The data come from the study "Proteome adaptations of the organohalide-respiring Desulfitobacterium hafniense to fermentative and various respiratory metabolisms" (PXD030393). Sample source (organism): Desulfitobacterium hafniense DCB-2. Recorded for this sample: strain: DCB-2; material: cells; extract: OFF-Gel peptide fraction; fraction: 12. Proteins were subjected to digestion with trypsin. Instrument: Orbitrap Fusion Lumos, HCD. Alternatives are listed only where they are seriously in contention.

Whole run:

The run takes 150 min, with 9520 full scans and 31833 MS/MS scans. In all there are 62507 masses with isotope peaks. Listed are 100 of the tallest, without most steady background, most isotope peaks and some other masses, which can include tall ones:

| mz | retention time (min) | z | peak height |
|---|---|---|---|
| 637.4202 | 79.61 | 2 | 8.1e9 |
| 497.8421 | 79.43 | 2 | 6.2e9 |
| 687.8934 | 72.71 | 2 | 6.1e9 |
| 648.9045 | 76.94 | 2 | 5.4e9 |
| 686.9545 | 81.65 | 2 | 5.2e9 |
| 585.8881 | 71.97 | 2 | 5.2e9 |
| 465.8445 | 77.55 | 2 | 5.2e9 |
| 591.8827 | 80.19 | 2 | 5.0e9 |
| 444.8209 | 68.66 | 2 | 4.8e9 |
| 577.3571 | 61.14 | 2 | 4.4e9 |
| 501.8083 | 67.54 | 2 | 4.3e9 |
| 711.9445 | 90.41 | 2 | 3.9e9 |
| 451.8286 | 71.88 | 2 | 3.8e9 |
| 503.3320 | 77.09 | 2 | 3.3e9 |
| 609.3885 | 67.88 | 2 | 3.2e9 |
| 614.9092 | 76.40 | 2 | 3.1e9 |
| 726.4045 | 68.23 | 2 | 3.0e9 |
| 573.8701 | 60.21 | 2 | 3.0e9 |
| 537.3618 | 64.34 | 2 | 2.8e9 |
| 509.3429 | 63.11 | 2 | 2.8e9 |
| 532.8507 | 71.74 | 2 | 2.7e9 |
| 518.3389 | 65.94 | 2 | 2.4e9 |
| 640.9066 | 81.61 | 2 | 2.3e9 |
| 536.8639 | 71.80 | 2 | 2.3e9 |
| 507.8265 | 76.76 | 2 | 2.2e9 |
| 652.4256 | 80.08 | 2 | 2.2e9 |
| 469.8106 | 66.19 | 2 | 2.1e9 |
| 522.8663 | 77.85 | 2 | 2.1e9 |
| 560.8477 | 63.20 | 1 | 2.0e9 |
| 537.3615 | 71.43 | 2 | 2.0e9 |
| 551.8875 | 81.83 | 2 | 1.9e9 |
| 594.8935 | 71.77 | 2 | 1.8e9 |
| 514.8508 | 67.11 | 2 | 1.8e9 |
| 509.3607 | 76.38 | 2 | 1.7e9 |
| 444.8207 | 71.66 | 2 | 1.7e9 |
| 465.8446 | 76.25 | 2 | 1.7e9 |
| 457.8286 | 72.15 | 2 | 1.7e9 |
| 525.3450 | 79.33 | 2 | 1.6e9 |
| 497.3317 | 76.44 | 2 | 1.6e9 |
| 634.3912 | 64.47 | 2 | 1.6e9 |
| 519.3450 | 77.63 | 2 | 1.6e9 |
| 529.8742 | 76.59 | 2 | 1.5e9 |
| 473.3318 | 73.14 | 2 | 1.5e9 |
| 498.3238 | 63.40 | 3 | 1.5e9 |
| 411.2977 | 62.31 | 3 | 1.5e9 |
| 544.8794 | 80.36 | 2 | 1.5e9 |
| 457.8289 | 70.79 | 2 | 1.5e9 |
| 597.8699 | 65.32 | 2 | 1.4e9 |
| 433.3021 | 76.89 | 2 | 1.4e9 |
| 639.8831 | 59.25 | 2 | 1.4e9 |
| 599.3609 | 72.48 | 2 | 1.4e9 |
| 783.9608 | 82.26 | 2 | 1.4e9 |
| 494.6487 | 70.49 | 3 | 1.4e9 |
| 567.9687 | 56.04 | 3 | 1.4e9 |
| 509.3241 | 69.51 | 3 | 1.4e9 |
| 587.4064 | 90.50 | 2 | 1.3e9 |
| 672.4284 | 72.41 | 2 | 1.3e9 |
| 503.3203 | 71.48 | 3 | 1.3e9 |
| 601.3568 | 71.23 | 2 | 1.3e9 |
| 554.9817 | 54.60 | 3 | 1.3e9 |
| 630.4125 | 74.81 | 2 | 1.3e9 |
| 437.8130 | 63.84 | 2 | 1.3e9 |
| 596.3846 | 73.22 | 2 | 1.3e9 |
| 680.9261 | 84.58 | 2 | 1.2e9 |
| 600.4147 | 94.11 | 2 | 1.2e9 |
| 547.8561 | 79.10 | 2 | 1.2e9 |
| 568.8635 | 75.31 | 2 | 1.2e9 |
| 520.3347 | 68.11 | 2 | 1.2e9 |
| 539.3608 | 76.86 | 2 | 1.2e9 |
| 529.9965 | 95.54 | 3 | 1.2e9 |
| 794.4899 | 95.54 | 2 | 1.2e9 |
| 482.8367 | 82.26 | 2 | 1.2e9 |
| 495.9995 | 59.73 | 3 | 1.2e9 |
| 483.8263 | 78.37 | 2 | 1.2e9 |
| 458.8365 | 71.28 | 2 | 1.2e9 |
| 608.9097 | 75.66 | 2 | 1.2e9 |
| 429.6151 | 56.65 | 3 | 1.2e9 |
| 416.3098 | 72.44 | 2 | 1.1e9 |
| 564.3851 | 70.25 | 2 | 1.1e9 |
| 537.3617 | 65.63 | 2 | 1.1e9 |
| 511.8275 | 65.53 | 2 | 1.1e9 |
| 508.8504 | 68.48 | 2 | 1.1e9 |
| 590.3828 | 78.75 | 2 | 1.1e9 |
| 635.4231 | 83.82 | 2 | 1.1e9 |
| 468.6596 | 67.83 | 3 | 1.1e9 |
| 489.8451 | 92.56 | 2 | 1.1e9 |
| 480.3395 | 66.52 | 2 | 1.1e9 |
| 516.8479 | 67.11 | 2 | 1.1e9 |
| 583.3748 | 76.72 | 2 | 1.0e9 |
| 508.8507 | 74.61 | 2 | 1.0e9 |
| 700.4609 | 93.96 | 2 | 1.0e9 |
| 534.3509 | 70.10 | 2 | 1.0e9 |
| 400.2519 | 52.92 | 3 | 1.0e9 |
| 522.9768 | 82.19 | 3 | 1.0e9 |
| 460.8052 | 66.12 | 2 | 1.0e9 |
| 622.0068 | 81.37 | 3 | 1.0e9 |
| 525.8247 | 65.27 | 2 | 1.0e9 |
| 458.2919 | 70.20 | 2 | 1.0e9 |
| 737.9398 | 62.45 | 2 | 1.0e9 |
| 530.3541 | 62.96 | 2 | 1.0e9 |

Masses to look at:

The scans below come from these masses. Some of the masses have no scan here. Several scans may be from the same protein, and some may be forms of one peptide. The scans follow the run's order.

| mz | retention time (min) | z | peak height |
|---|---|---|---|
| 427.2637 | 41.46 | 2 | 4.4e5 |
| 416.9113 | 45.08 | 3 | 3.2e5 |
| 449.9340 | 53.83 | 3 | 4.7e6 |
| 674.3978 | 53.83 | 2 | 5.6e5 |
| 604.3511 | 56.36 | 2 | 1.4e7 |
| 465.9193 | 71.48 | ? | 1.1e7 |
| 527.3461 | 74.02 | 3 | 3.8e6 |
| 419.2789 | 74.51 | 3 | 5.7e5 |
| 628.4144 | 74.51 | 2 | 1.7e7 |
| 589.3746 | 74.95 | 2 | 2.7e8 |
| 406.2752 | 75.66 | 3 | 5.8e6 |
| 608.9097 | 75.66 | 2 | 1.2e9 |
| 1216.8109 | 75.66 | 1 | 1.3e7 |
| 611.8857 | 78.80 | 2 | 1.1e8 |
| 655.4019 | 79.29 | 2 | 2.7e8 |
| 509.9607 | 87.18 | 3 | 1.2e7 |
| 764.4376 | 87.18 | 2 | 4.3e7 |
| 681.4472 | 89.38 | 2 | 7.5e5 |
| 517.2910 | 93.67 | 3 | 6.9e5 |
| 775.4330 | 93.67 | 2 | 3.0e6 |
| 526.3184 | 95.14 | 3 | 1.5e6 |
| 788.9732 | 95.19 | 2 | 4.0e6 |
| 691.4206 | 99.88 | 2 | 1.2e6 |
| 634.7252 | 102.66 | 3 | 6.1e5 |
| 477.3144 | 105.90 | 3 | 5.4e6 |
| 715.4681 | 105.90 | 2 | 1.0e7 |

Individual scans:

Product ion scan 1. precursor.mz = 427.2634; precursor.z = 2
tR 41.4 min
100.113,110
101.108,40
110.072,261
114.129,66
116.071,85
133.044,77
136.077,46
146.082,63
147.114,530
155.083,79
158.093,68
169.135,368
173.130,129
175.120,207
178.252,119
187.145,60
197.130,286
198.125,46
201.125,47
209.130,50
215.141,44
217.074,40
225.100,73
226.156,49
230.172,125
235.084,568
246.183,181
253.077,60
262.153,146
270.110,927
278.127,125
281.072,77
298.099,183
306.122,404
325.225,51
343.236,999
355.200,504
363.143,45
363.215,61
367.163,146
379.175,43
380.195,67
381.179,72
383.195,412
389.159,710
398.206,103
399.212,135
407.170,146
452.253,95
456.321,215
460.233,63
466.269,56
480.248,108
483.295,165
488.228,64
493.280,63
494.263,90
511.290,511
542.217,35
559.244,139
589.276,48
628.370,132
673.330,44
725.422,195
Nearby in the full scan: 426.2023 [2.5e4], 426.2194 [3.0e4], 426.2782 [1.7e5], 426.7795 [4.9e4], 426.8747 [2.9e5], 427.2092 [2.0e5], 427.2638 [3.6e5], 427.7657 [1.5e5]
Peak assignments: nothing assigned
Peptide: unassigned

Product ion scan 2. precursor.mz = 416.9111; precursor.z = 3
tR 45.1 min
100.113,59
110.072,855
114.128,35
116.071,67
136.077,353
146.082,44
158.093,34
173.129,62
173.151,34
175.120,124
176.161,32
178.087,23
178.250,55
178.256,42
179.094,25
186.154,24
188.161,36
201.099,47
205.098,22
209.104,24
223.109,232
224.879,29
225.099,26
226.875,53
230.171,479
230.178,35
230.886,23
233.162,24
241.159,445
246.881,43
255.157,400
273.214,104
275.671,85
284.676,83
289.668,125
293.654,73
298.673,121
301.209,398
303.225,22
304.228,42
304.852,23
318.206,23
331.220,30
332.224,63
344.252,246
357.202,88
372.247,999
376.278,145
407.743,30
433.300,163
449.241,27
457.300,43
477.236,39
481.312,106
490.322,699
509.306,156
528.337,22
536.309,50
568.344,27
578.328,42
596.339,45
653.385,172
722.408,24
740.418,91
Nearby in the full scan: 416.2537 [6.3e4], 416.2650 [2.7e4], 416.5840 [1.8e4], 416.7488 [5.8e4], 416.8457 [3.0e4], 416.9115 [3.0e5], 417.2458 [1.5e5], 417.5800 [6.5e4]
Peak assignments:
mz,ion
376.28,y1 +K(tmt)
433.30,y2 +G
490.32,y3 +G
653.39,y4 +Y
740.42,y5 +S
301.21,b1 +(tmt)-A
372.25,b2 +A
509.31,b3 +H
255.16,b3++
596.34,b4 +S
298.67,b4++
722.41,y5-H2O
578.33,b4-H2O
289.67,b4-H2O++
273.21,a1
344.25,a2
481.31,a3
568.34,a4
209.10,internal-AH
225.10,internal-HS
110.07,immonium H
136.08,immonium Y
230.17,intact tag
Peptide: (tmt)-AAHSYGGK(tmt)
Probability correct: 99%
Not ruled out: -
Protein: Putative 3-methyladenine DNA glycosylase (DSY3705, Q24R48)

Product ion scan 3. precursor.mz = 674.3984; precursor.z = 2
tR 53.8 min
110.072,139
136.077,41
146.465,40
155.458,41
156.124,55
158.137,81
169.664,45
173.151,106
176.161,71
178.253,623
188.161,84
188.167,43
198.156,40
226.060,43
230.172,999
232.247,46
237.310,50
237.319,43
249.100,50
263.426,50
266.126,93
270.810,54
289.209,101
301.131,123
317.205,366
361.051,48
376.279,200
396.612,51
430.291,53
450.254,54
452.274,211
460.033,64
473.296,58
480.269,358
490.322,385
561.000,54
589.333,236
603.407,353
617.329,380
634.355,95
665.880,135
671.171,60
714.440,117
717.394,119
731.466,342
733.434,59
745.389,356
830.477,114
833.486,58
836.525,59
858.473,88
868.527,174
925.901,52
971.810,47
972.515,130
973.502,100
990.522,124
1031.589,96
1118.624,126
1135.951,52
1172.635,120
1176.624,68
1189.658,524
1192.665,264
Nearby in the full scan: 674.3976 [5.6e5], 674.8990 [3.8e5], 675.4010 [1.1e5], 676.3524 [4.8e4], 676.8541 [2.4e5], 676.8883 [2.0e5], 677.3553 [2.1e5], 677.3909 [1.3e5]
Peak assignments:
mz,ion
376.28,y1 +K(tmt)
490.32,y2 +N
603.41,y3 +L
731.47,y4 +Q
868.53,y5 +H
1031.59,y6 +Y
317.21,b1 +(tmt)-S
480.27,b2 +Y
617.33,b3 +H
745.39,b4 +Q
858.47,b5 +L
972.52,b6 +N
473.30,y2-NH3
714.44,y4-NH3
289.21,a1
452.27,a2
589.33,a3
717.39,a4
830.48,a5
665.88,prec-NH3++
266.13,internal-HQ
301.13,internal-YH
110.07,immonium H
136.08,immonium Y
230.17,intact tag
Peptide: (tmt)-SYHQLNK(tmt)
Probability correct: 99%
Not ruled out: -
Protein: Putative 3-methyladenine DNA glycosylase (DSY3705, Q24R48)

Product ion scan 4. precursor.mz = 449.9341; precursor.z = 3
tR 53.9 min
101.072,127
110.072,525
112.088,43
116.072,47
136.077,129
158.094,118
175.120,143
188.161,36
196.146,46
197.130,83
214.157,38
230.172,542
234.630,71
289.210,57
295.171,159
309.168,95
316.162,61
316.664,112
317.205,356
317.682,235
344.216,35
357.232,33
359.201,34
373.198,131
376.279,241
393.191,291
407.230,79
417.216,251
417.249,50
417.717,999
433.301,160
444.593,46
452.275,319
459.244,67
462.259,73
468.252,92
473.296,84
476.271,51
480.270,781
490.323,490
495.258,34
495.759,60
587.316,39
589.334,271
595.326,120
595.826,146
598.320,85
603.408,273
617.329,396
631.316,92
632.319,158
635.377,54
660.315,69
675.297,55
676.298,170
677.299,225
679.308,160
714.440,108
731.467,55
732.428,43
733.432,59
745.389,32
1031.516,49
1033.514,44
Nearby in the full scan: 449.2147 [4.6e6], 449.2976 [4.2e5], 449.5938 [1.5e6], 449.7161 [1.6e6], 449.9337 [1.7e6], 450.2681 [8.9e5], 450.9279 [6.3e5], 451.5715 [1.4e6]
The same neutral mass as scan 3, in a different charge state and at about the same time. The peaks in common include that scan's b1, b2, b3, b4, y1, y2, y3 and y4.
Peak assignments:
mz,ion
376.28,y1 +K(tmt)
490.32,y2 +N
603.41,y3 +L
731.47,y4 +Q
317.21,b1 +(tmt)-S
480.27,b2 +Y
617.33,b3 +H
309.17,b3++
745.39,b4 +Q
373.20,b4++
473.30,y2-NH3
714.44,y4-NH3
462.26,b2-H2O
289.21,a1
452.28,a2
589.33,a3
101.07,immonium Q
110.07,immonium H
136.08,immonium Y
230.17,intact tag
Peptide: (tmt)-SYHQLNK(tmt)
Probability correct: 99%
Not ruled out: -
Protein: Putative 3-methyladenine DNA glycosylase (DSY3705, Q24R48)

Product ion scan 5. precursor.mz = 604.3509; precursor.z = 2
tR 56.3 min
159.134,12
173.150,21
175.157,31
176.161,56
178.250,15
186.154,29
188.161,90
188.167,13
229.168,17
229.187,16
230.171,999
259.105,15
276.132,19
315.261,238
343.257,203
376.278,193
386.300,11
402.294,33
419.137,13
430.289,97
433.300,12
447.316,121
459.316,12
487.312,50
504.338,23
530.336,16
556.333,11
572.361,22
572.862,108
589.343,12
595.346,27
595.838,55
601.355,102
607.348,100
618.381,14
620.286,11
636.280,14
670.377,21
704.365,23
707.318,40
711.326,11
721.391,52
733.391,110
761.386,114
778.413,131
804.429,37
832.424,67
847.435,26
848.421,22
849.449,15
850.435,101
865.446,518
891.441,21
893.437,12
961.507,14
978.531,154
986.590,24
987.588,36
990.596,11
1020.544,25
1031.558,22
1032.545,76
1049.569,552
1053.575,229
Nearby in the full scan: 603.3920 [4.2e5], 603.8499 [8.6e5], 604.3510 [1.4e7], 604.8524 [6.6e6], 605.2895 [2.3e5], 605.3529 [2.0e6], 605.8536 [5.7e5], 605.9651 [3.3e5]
Peak assignments:
mz,ion
376.28,y1 +K(tmt)
447.32,y2 +A
607.35,y3 +C(cam)
721.39,y4 +N
778.41,y5 +G
865.45,y6 +S
343.26,b1 +(tmt)-I
430.29,b2 +S
487.31,b3 +G
601.36,b4 +N
761.39,b5 +C(cam)
832.42,b6 +A
704.37,y4-NH3
847.44,y6-H2O
848.42,y6-NH3
315.26,a1
402.29,a2
459.32,a3
733.39,a5
804.43,a6
595.35,prec-H2O++
595.84,prec-NH3++
259.11,internal-SGN
419.14,internal-SGNC(cam)
230.17,intact tag
Peptide: (tmt)-ISGNC(cam)AK(tmt)
Probability correct: 99%
Not ruled out: -
Protein: Small ribosomal subunit protein bS18 (rpsR, Q24MB9)

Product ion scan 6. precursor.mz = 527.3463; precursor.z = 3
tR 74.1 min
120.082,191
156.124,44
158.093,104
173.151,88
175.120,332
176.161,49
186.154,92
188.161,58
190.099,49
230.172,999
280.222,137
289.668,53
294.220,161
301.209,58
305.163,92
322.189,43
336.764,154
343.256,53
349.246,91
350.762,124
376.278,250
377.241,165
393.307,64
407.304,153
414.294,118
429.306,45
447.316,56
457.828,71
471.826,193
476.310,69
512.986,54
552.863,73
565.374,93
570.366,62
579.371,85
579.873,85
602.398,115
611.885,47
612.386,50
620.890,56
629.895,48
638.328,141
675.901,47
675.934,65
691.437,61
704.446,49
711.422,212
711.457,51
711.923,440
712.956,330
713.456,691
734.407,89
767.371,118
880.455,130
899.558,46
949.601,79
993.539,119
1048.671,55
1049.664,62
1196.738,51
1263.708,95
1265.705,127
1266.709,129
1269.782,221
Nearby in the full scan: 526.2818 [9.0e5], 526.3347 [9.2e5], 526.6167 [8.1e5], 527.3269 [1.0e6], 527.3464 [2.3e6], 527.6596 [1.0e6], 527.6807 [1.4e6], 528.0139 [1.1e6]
Peak assignments:
mz,ion
376.28,y1 +K(tmt)
552.86,y6++
602.40,y7++ +V
377.24,b1 +(tmt)-F
476.31,b2 +V
734.41,b5 +GSN
349.25,a1
120.08,immonium F
230.17,intact tag
Peptide: (tmt)-FVGSNLK(tmt)K(tmt)
Probability correct: 90%
Not ruled out: -
Protein: Uncharacterized protein (Dhaf_0247, B8G0P6)
Likely co-fragmented peptide: (tmt)-K(tmt)ILENTTFR [z=3] - y1 175.12, y2 322.19, y5 638.33, y6 767.37, y7 880.46, y8 993.54

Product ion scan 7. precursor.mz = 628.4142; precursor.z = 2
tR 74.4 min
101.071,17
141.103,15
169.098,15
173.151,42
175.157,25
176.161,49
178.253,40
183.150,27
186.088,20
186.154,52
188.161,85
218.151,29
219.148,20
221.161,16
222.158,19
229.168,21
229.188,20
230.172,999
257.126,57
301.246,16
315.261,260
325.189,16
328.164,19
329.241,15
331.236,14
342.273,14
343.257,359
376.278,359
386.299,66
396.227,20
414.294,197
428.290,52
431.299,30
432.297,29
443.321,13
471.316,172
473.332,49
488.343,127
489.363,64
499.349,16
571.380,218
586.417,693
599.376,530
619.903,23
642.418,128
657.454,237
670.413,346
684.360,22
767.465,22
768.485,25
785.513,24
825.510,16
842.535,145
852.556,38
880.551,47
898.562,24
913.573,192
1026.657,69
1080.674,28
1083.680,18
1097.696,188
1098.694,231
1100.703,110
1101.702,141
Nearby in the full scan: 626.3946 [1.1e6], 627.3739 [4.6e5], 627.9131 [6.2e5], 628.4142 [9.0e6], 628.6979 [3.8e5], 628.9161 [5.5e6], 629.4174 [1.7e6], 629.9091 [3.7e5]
Peak assignments:
mz,ion
376.28,y1 +K(tmt)
489.36,y2 +L
586.42,y3 +P
657.45,y4 +A
785.51,y5 +Q
842.54,y6 +G
913.57,y7 +A
343.26,b1 +(tmt)-L
414.29,b2 +A
471.32,b3 +G
599.38,b4 +Q
670.41,b5 +A
767.47,b6 +P
880.55,b7 +L
768.49,y5-NH3
825.51,y6-NH3
315.26,a1
386.30,a2
443.32,a3
571.38,a4
642.42,a5
852.56,a7
619.90,prec-NH3++
141.10,internal-AP-CO
169.10,internal-AP
186.09,internal-GQ
257.13,internal-AGQ
328.16,internal-AGQA
101.07,immonium Q
230.17,intact tag
Peptide: (tmt)-LAGQAPLK(tmt)
Probability correct: 99%
Not ruled out: -
Protein: Putative RNA methylase (Dhaf_3242, B8G1K8)

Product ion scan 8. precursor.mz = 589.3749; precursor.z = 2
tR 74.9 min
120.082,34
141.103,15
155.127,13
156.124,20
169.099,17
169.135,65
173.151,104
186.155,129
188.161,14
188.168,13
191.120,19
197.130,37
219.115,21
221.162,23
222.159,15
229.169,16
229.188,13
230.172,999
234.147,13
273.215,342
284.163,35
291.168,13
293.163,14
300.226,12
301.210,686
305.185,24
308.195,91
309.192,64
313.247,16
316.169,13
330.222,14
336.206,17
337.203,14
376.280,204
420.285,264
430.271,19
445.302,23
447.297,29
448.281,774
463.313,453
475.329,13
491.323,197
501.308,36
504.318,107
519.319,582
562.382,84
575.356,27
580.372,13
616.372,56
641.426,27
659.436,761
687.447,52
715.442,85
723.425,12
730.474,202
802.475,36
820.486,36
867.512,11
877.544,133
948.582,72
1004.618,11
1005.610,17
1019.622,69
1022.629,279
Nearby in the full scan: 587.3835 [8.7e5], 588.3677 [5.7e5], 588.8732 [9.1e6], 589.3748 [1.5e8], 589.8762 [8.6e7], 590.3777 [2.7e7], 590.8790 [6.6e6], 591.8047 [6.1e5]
Peak assignments:
mz,ion
376.28,y1 +K(tmt)
463.31,y2 +S
562.38,y3 +V
659.44,y4 +P
330.22,y4++
730.47,y5 +A
877.54,y6 +F
301.21,b1 +(tmt)-A
448.28,b2 +F
519.32,b3 +A
616.37,b4 +P
715.44,b5 +V
802.48,b6 +S
445.30,y2-H2O
641.43,y4-H2O
430.27,b2-H2O
501.31,b3-H2O
273.22,a1
420.29,a2
491.32,a3
687.45,a5
580.37,prec-H2O++
141.10,internal-AP-CO
169.10,internal-AP
169.14,internal-PV-CO
191.12,internal-FA-CO
197.13,internal-PV
219.12,internal-FA
284.16,internal-PVS
316.17,internal-FAP
120.08,immonium F
230.17,intact tag
Peptide: (tmt)-AFAPVSK(tmt)
Probability correct: 99%
Not ruled out: -
Protein: Uncharacterized protein (Dhaf_0247, B8G0P6)

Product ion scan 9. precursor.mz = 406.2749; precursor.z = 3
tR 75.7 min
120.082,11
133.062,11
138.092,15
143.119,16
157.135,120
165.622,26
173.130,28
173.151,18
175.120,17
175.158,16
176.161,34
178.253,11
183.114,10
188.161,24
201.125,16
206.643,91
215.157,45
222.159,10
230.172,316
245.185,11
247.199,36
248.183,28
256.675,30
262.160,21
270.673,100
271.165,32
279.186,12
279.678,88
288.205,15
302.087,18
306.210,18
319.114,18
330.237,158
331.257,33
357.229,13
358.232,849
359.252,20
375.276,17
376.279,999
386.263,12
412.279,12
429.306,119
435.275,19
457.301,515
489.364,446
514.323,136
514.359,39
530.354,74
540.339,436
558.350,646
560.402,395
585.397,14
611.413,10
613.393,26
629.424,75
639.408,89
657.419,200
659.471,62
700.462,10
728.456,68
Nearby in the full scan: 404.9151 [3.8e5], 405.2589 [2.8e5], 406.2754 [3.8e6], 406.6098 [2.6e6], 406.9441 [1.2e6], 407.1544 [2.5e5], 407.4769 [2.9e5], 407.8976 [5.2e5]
Peak assignments:
mz,ion
376.28,y1 +K(tmt)
489.36,y2 +I
245.19,y2++
560.40,y3 +A
659.47,y4 +V
330.24,y4++
358.23,b1 +(tmt)-Q
457.30,b2 +V
558.35,b3 +T
657.42,b4 +V
728.46,b5 +A
359.25,y1-NH3
540.34,b3-H2O
639.41,b4-H2O
429.31,a2
530.35,a3
629.42,a4
700.46,a5
173.13,internal-VT-CO
183.11,internal-VT-H2O
201.13,internal-VT
230.17,intact tag
Peptide: (tmt)-QVTVAIK(tmt)
Probability correct: 99%
Not ruled out: -
Protein: Small ribosomal subunit protein bS18 (rpsR, Q24MB9)

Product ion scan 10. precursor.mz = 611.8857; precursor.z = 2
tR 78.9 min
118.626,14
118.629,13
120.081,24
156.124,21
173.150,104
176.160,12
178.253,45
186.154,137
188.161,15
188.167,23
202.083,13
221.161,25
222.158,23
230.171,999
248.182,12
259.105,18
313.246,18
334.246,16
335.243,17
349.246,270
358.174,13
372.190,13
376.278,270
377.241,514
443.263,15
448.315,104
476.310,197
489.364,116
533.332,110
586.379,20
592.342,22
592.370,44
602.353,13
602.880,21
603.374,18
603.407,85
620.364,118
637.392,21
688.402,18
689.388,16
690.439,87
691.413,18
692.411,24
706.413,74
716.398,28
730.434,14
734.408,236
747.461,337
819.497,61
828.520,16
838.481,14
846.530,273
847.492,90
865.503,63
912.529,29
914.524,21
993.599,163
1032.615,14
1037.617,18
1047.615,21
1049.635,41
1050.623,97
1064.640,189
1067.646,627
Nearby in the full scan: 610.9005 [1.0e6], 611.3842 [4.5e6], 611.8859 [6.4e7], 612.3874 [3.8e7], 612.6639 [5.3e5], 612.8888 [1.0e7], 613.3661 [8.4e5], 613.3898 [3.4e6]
Relative to scan 6, the neutral mass is about 357.26 Da lighter. Shared peaks include that scan's b1, b2, b5 and y1.
Peak assignments:
mz,ion
376.28,y1 +K(tmt)
489.36,y2 +L
603.41,y3 +N
690.44,y4 +S
747.46,y5 +G
846.53,y6 +V
377.24,b1 +(tmt)-F
476.31,b2 +V
533.33,b3 +G
620.36,b4 +S
734.41,b5 +N
847.49,b6 +L
586.38,y3-NH3
730.43,y5-NH3
828.52,y6-H2O
602.35,b4-H2O
716.40,b5-H2O
349.25,a1
448.32,a2
592.37,a4
706.41,a5
819.50,a6
602.88,prec-H2O++
603.37,prec-NH3++
202.08,internal-SN
259.11,internal-GSN
358.17,internal-VGSN
372.19,internal-GSNL
120.08,immonium F
230.17,intact tag
Peptide: (tmt)-FVGSNLK(tmt)
Probability correct: 99%
Not ruled out: -
Protein: Uncharacterized protein (Dhaf_0247, B8G0P6)

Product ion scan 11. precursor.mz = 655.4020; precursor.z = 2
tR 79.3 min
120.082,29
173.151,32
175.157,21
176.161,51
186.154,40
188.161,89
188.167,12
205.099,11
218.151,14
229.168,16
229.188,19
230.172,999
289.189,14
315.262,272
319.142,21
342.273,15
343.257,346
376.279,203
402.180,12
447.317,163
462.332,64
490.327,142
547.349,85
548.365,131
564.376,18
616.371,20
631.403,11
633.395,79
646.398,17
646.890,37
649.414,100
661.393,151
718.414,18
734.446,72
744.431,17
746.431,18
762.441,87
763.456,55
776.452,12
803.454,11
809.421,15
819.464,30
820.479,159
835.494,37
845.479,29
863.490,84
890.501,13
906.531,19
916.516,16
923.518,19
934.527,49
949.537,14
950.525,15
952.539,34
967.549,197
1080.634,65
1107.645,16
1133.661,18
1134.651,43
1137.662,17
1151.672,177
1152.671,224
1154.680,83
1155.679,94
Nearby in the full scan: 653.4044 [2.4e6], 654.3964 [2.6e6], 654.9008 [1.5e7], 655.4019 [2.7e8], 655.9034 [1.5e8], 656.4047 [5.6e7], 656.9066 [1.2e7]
Peak assignments:
mz,ion
376.28,y1 +K(tmt)
447.32,y2 +A
548.37,y3 +T
649.41,y4 +T
763.46,y5 +N
820.48,y6 +G
967.55,y7 +F
343.26,b1 +(tmt)-L
490.33,b2 +F
547.35,b3 +G
661.39,b4 +N
762.44,b5 +T
863.49,b6 +T
934.53,b7 +A
631.40,y4-H2O
746.43,y5-NH3
803.45,y6-NH3
949.54,y7-H2O
950.53,y7-NH3
744.43,b5-H2O
845.48,b6-H2O
916.52,b7-H2O
315.26,a1
462.33,a2
633.40,a4
734.45,a5
835.49,a6
906.53,a7
646.40,prec-H2O++
646.89,prec-NH3++
205.10,internal-FG
319.14,internal-FGN
120.08,immonium F
230.17,intact tag
Peptide: (tmt)-LFGNTTAK(tmt)
Probability correct: 99%
Not ruled out: -
Protein: Glutamine synthetase catalytic region (Dhaf_1327, B8G265)

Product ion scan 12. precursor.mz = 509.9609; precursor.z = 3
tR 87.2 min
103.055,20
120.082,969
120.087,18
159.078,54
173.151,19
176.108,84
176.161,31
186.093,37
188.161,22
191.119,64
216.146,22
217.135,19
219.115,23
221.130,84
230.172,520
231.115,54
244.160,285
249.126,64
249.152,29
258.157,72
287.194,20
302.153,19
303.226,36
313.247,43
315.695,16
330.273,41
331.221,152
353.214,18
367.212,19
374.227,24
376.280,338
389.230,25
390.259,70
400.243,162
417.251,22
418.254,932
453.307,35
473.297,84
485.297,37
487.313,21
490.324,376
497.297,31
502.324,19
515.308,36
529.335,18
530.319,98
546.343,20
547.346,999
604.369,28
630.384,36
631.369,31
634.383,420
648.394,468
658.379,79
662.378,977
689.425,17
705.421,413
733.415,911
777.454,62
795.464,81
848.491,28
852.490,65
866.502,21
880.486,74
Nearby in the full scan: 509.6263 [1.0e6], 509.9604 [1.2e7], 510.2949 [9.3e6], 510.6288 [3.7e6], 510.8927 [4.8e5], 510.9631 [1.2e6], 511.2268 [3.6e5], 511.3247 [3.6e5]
Peak assignments:
mz,ion
376.28,y1 +K(tmt)
490.32,y2 +N
547.35,y3 +G
648.39,y4 +T
795.46,y5 +F
866.50,y6 +A
331.22,b1 +(tmt)-T
418.25,b2 +S
515.31,b3 +P
662.38,b4 +F
733.42,b5 +A
880.49,b6 +F
473.30,y2-NH3
529.34,y3-H2O
530.32,y3-NH3
630.38,y4-H2O
631.37,y4-NH3
315.70,y4-H2O++
777.45,y5-H2O
389.23,y5-H2O++
848.49,y6-H2O
400.24,b2-H2O
497.30,b3-H2O
303.23,a1
390.26,a2
487.31,a3
634.38,a4
705.42,a5
852.49,a6
159.08,internal-TG
191.12,internal-FA-CO
219.12,internal-FA
221.13,internal-FT-CO
231.12,internal-FT-H2O
249.13,internal-FT
120.08,immonium F
230.17,intact tag
Peptide: (tmt)-TSPFAFTGNK(tmt)
Probability correct: 99%
Not ruled out: -
Protein: Glutamine synthetase catalytic region (Dhaf_1327, B8G265)

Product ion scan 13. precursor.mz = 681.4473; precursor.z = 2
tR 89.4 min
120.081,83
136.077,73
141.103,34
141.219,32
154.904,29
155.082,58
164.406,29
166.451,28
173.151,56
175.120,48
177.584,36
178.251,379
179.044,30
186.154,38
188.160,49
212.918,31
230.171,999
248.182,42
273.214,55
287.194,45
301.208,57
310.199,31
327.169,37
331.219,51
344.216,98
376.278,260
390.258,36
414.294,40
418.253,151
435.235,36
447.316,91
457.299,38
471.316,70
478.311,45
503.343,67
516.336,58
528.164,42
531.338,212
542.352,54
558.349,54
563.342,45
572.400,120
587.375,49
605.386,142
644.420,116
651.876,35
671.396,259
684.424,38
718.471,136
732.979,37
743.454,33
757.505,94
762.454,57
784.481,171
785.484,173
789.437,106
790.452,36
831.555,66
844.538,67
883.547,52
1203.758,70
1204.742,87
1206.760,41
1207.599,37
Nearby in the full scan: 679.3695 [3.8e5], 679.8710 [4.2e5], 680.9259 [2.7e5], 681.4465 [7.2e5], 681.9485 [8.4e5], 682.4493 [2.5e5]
Peak assignments:
mz,ion
376.28,y1 +K(tmt)
447.32,y2 +A
605.39,y4 +SA
718.47,y5 +L
831.56,y6 +I
516.34,y8++ +SL
331.22,b1 +(tmt)-T
418.25,b2 +S
531.34,b3 +L
644.42,b4 +I
757.51,b5 +L
844.54,b6 +S
587.38,y4-H2O
390.26,a2
503.34,a3
230.17,intact tag
Peptide: (tmt)-TSLILSAAK(tmt)
Probability correct: 99%
Not ruled out: -
Protein: Cobalamin synthesis protein P47K (Dhaf_2574, B8FV92)

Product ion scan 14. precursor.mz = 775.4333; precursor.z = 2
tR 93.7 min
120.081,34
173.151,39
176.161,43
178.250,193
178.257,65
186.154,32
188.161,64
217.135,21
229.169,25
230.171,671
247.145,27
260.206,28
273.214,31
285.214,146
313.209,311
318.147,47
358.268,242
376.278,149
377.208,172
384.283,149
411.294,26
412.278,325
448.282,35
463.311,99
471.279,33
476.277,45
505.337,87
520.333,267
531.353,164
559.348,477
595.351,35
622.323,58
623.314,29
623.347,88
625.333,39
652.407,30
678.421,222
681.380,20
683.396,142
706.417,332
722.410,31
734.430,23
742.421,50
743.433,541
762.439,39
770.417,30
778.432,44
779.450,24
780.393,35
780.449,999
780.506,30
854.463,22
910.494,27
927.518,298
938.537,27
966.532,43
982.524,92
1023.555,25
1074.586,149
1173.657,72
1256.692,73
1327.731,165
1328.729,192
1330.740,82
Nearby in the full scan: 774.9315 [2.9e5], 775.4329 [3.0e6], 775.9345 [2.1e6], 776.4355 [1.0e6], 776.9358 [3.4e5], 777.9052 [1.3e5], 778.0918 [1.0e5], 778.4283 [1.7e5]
Peak assignments:
mz,ion
376.28,y1 +K(tmt)
463.31,y2 +S
520.33,y3 +G
683.40,y4 +Y
780.45,y5 +P
927.52,y6 +F
1074.59,y7 +F
1173.66,y8 +V
377.21,b1 +(tmt)-M(ox)
476.28,b2 +V
623.35,b3 +F
770.42,b4 +F
358.27,y1-H2O
762.44,y5-H2O
910.49,y6-NH3
412.28,b2-CH4SO
559.35,b3-CH4SO
706.42,b4-CH4SO
966.53,b6-CH4SO
1023.56,b7-CH4SO
448.28,a2
595.35,a3
742.42,a4
743.43,prec-CH4SO++
318.15,internal-PYG
120.08,immonium F
230.17,intact tag
Peptide: (tmt)-M(ox)VFFPYGSK(tmt)
Probability correct: 99%
Not ruled out: -
Protein: DNA-3-methyladenine glycosylase II (Dhaf_3244, B8G1L0)

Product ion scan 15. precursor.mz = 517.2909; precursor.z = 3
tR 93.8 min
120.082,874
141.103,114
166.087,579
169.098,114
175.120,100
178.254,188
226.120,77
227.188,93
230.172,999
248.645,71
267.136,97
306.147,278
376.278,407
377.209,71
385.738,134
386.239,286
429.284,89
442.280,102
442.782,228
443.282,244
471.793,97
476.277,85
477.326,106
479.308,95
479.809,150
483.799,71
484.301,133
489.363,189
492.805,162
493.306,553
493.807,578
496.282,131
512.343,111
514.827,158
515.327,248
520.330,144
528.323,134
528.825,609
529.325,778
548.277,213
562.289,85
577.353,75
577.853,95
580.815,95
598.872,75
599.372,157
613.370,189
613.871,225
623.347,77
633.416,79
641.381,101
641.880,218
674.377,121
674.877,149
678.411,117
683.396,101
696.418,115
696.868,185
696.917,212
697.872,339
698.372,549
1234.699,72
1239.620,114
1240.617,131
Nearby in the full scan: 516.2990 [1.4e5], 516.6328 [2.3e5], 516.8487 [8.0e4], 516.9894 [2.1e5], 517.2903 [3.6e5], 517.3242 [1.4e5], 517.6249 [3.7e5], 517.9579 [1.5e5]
Same neutral mass as scan 14, in a different charge state and at about the same time. Shared peaks include scan 14's b1, b2, b3, y1, y3 and y4.
Peak assignments:
mz,ion
376.28,y1 +K(tmt)
520.33,y3 +GS
683.40,y4 +Y
377.21,b1 +(tmt)-M(ox)
476.28,b2 +V
623.35,b3 +F
120.08,immonium F
230.17,intact tag
Peptide: (tmt)-M(ox)VFFPYGSK(tmt)
Probability correct: 90%
Not ruled out: -
Protein: DNA-3-methyladenine glycosylase II (Dhaf_3244, B8G1L0)

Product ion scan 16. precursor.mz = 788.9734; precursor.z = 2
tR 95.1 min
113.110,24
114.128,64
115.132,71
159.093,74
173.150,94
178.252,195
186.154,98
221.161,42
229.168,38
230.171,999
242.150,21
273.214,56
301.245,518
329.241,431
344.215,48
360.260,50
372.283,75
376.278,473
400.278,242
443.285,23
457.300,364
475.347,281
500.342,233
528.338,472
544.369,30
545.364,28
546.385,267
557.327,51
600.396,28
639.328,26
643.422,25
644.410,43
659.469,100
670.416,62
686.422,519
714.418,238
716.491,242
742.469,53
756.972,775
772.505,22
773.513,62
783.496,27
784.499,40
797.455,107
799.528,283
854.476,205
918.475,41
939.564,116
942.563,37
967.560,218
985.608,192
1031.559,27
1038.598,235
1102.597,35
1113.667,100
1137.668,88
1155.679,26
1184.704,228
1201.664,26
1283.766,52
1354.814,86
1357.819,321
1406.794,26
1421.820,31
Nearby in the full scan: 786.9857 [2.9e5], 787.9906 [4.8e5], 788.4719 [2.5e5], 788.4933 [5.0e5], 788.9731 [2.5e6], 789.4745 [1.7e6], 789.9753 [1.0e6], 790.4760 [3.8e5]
Peak assignments:
mz,ion
376.28,y1 +K(tmt)
475.35,y2 +V
546.39,y3 +A
659.47,y4 +L
716.49,y5 +G
329.24,b1 +(tmt)-V
400.28,b2 +A
457.30,b3 +G
528.34,b4 +A
714.42,b5 +W
918.48,b7 +M(ox)G
1031.56,b8 +L
1102.60,b9 +A
1201.66,b10 +V
799.53,y6-CH4SO
985.61,y7-CH4SO
1113.67,y9-CH4SO
1184.70,y10-CH4SO
797.46,b6-CH4SO
854.48,b7-CH4SO
967.56,b8-CH4SO
1038.60,b9-CH4SO
1137.67,b10-CH4SO
301.25,a1
372.28,a2
500.34,a4
686.42,a5
756.97,prec-CH4SO++
242.15,internal-GLA
159.09,immonium W
230.17,intact tag
Peptide: (tmt)-VAGAWM(ox)GLAVK(tmt)
Probability correct: 99%
Not ruled out: -
Protein: Uncharacterized protein (Dhaf_0247, B8G0P6)

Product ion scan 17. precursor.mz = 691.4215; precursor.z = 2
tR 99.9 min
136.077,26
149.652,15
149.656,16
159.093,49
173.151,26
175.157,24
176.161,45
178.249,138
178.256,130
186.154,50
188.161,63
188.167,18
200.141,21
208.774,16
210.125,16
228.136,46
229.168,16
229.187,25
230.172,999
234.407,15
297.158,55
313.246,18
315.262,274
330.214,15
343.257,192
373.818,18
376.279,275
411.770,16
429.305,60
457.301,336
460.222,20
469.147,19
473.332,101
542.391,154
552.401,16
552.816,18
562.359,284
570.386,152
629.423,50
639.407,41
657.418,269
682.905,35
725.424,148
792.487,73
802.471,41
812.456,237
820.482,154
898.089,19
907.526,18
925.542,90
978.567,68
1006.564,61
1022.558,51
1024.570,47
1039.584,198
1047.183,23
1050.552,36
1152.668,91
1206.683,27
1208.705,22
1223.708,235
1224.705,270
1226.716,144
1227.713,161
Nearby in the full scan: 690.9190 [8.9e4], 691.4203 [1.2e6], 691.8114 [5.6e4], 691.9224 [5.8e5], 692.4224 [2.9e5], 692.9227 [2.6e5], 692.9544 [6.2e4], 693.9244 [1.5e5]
Peak assignments:
mz,ion
376.28,y1 +K(tmt)
562.36,y2 +W
725.42,y3 +Y
812.46,y4 +S
925.54,y5 +L
1039.58,y6 +N
343.26,b1 +(tmt)-I
457.30,b2 +N
570.39,b3 +L
657.42,b4 +S
820.48,b5 +Y
1006.56,b6 +W
907.53,y5-H2O
1022.56,y6-NH3
639.41,b4-H2O
802.47,b5-H2O
315.26,a1
429.31,a2
542.39,a3
629.42,a4
792.49,a5
978.57,a6
682.91,prec-NH3++
200.14,internal-NL-CO
228.14,internal-NL
136.08,immonium Y
159.09,immonium W
230.17,intact tag
Peptide: (tmt)-INLSYWK(tmt)
Probability correct: 99%
Not ruled out: -
Protein: Putative RNA methylase (Dhaf_3242, B8G1K8)

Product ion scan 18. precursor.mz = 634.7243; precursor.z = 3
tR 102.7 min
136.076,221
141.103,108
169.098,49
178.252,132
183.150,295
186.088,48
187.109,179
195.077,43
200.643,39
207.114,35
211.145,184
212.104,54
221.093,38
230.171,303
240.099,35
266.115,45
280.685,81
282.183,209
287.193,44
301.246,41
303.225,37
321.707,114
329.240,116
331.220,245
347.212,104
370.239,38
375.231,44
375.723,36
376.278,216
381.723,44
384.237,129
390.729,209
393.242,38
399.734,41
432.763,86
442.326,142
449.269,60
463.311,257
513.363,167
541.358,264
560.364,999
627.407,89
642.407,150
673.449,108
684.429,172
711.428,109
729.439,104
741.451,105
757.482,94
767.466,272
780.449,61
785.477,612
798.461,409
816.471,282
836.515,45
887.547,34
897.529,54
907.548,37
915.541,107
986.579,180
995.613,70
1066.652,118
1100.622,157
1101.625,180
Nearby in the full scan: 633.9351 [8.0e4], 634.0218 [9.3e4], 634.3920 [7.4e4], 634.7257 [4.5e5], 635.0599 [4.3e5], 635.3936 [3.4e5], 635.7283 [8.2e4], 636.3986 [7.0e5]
Peak assignments:
mz,ion
376.28,y1 +K(tmt)
463.31,y2 +S
560.36,y3 +P
280.69,y3++
673.45,y4 +L
836.52,y5 +Y
907.55,y6 +A
329.24,b1 +(tmt)-V
442.33,b2 +L
513.36,b3 +A
627.41,b4 +N
684.43,b5 +G
785.48,b6 +T
995.61,b8 +PI
1066.65,b9 +A
767.47,b6-H2O
301.25,a1
757.48,a6
183.15,internal-PI-CO
186.09,internal-AN
211.15,internal-PI
282.18,internal-PIA
136.08,immonium Y
230.17,intact tag
Peptide: (tmt)-VLANGTPIAYLPSK(tmt)
Probability correct: 99%
Not ruled out: -
Protein: NLP/P60 protein (Dhaf_2593, B8FVB1)

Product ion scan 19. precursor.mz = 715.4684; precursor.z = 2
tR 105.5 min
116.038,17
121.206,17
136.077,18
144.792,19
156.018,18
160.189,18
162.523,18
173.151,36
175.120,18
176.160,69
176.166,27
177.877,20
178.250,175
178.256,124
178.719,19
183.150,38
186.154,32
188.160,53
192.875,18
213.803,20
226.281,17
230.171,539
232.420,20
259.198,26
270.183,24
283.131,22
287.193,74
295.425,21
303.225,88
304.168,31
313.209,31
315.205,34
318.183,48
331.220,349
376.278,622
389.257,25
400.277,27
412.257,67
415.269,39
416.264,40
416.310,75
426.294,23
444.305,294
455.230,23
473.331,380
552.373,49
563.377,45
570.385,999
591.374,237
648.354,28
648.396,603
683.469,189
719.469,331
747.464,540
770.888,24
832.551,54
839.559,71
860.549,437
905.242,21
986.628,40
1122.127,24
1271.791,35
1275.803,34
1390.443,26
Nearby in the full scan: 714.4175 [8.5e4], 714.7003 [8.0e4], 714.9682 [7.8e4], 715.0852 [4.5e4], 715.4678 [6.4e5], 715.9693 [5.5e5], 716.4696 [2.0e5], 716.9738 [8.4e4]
Peak assignments:
mz,ion
376.28,y1 +K(tmt)
473.33,y2 +P
570.39,y3 +P
683.47,y4 +L
839.56,y6 +GV
986.63,y7 +F
331.22,b1 +(tmt)-T
444.31,b2 +L
591.37,b3 +F
648.40,b4 +G
747.46,b5 +V
860.55,b6 +L
552.37,y3-H2O
426.29,b2-H2O
303.23,a1
416.31,a2
563.38,a3
719.47,a5
832.55,a6
270.18,internal-GVL
304.17,internal-FGV
318.18,internal-LFG
230.17,intact tag
Peptide: (tmt)-TLFGVLPPK(tmt)
Probability correct: 99%
Not ruled out: -
Protein: Glutamine synthetase catalytic region (Dhaf_1327, B8G265)

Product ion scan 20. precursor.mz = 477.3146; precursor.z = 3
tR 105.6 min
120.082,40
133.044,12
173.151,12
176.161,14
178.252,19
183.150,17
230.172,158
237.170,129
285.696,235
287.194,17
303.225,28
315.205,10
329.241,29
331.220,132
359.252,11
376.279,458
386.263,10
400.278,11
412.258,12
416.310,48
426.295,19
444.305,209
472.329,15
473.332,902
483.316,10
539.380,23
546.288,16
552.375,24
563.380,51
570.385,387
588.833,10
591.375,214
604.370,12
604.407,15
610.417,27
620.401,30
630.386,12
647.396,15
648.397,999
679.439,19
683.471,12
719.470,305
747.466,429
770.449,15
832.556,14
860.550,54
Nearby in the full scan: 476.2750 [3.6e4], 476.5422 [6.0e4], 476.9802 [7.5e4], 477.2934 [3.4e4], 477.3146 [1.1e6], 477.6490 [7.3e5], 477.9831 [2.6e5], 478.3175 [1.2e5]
The same neutral mass as scan 19, at another charge and at about the same time. The peaks in common include scan 19's b3, b4, b5, b6, y1, y2, y3 and y4.
Peak assignments:
mz,ion
376.28,y1 +K(tmt)
473.33,y2 +P
237.17,y2++
570.39,y3 +P
285.70,y3++
683.47,y4 +L
331.22,b1 +(tmt)-T
444.31,b2 +L
591.38,b3 +F
648.40,b4 +G
747.47,b5 +V
860.55,b6 +L
359.25,y1-NH3
552.38,y3-H2O
426.30,b2-H2O
630.39,b4-H2O
303.23,a1
416.31,a2
563.38,a3
620.40,a4
719.47,a5
832.56,a6
120.08,immonium F
230.17,intact tag
Peptide: (tmt)-TLFGVLPPK(tmt)
Probability correct: 99%
Not ruled out: -
Protein: Glutamine synthetase catalytic region (Dhaf_1327, B8G265)

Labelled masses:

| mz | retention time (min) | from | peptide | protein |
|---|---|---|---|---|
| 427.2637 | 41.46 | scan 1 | not assigned | - |
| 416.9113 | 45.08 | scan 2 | (tmt)-AAHSYGGK(tmt) | DSY3705 |
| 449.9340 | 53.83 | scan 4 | (tmt)-SYHQLNK(tmt) | DSY3705 |
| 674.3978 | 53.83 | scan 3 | (tmt)-SYHQLNK(tmt) | DSY3705 |
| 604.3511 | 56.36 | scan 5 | (tmt)-ISGNC(cam)AK(tmt) | rpsR |
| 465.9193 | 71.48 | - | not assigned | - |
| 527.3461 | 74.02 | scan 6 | (tmt)-FVGSNLK(tmt)K(tmt) | Uncharacterized protein (B8G0P6) |
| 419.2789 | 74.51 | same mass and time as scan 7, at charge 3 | (tmt)-LAGQAPLK(tmt) | Putative RNA methylase (B8G1K8) |
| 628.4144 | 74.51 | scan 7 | (tmt)-LAGQAPLK(tmt) | Putative RNA methylase (B8G1K8) |
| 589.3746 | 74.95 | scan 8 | (tmt)-AFAPVSK(tmt) | Uncharacterized protein (B8G0P6) |
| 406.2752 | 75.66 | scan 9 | (tmt)-QVTVAIK(tmt) | rpsR |
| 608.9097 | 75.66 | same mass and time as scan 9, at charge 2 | (tmt)-QVTVAIK(tmt) | rpsR |
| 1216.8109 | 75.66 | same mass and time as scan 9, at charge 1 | (tmt)-QVTVAIK(tmt) | rpsR |
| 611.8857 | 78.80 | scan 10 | (tmt)-FVGSNLK(tmt) | Uncharacterized protein (B8G0P6) |
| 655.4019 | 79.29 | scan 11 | (tmt)-LFGNTTAK(tmt) | Glutamine synthetase catalytic region (B8G265) |
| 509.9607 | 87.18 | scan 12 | (tmt)-TSPFAFTGNK(tmt) | Glutamine synthetase catalytic region (B8G265) |
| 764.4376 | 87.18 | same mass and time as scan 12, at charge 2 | (tmt)-TSPFAFTGNK(tmt) | Glutamine synthetase catalytic region (B8G265) |
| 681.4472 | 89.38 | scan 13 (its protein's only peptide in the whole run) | (tmt)-TSLILSAAK(tmt) | Cobalamin synthesis protein P47K (B8FV92) (rests on one peptide) |
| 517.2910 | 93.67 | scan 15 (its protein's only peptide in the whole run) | (tmt)-M(ox)VFFPYGSK(tmt) | DNA-3-methyladenine glycosylase II (B8G1L0) (rests on one peptide) |
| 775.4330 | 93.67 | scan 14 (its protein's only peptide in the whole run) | (tmt)-M(ox)VFFPYGSK(tmt) | DNA-3-methyladenine glycosylase II (B8G1L0) (rests on one peptide) |
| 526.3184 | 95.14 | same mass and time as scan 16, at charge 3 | (tmt)-VAGAWM(ox)GLAVK(tmt) | Uncharacterized protein (B8G0P6) |
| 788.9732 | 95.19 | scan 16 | (tmt)-VAGAWM(ox)GLAVK(tmt) | Uncharacterized protein (B8G0P6) |
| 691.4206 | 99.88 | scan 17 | (tmt)-INLSYWK(tmt) | Putative RNA methylase (B8G1K8) |
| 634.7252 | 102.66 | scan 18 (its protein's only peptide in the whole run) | (tmt)-VLANGTPIAYLPSK(tmt) | NLP/P60 protein (B8FVB1) (rests on one peptide) |
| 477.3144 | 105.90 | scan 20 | (tmt)-TLFGVLPPK(tmt) | Glutamine synthetase catalytic region (B8G265) |
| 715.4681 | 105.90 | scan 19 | (tmt)-TLFGVLPPK(tmt) | Glutamine synthetase catalytic region (B8G265) |

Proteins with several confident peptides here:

- Scans 2, 3 and 4: 2 peptides of Putative 3-methyladenine DNA glycosylase (DSY3705, Q24R48). These scans cover residues 51-58 and 120-126 of its 203 residues.
- Scans 5 and 9: 2 peptides of Small ribosomal subunit protein bS18 (rpsR, Q24MB9). These scans cover residues 47-53 and 57-63 of its 76 residues.
- Scans 6, 8, 10 and 16: 4 peptides of Uncharacterized protein (Dhaf_0247, B8G0P6). These scans cover residues 55-61, 88-95 and 293-303 of its 489 residues.
- Scans 7 and 17: 2 peptides of Putative RNA methylase (Dhaf_3242, B8G1K8). These scans cover residues 168-175 and 183-189 of its 382 residues.
- Scans 11, 12, 19 and 20: 3 peptides of Glutamine synthetase catalytic region (Dhaf_1327, B8G265). These scans cover residues 177-184, 216-224 and 436-445 of its 697 residues.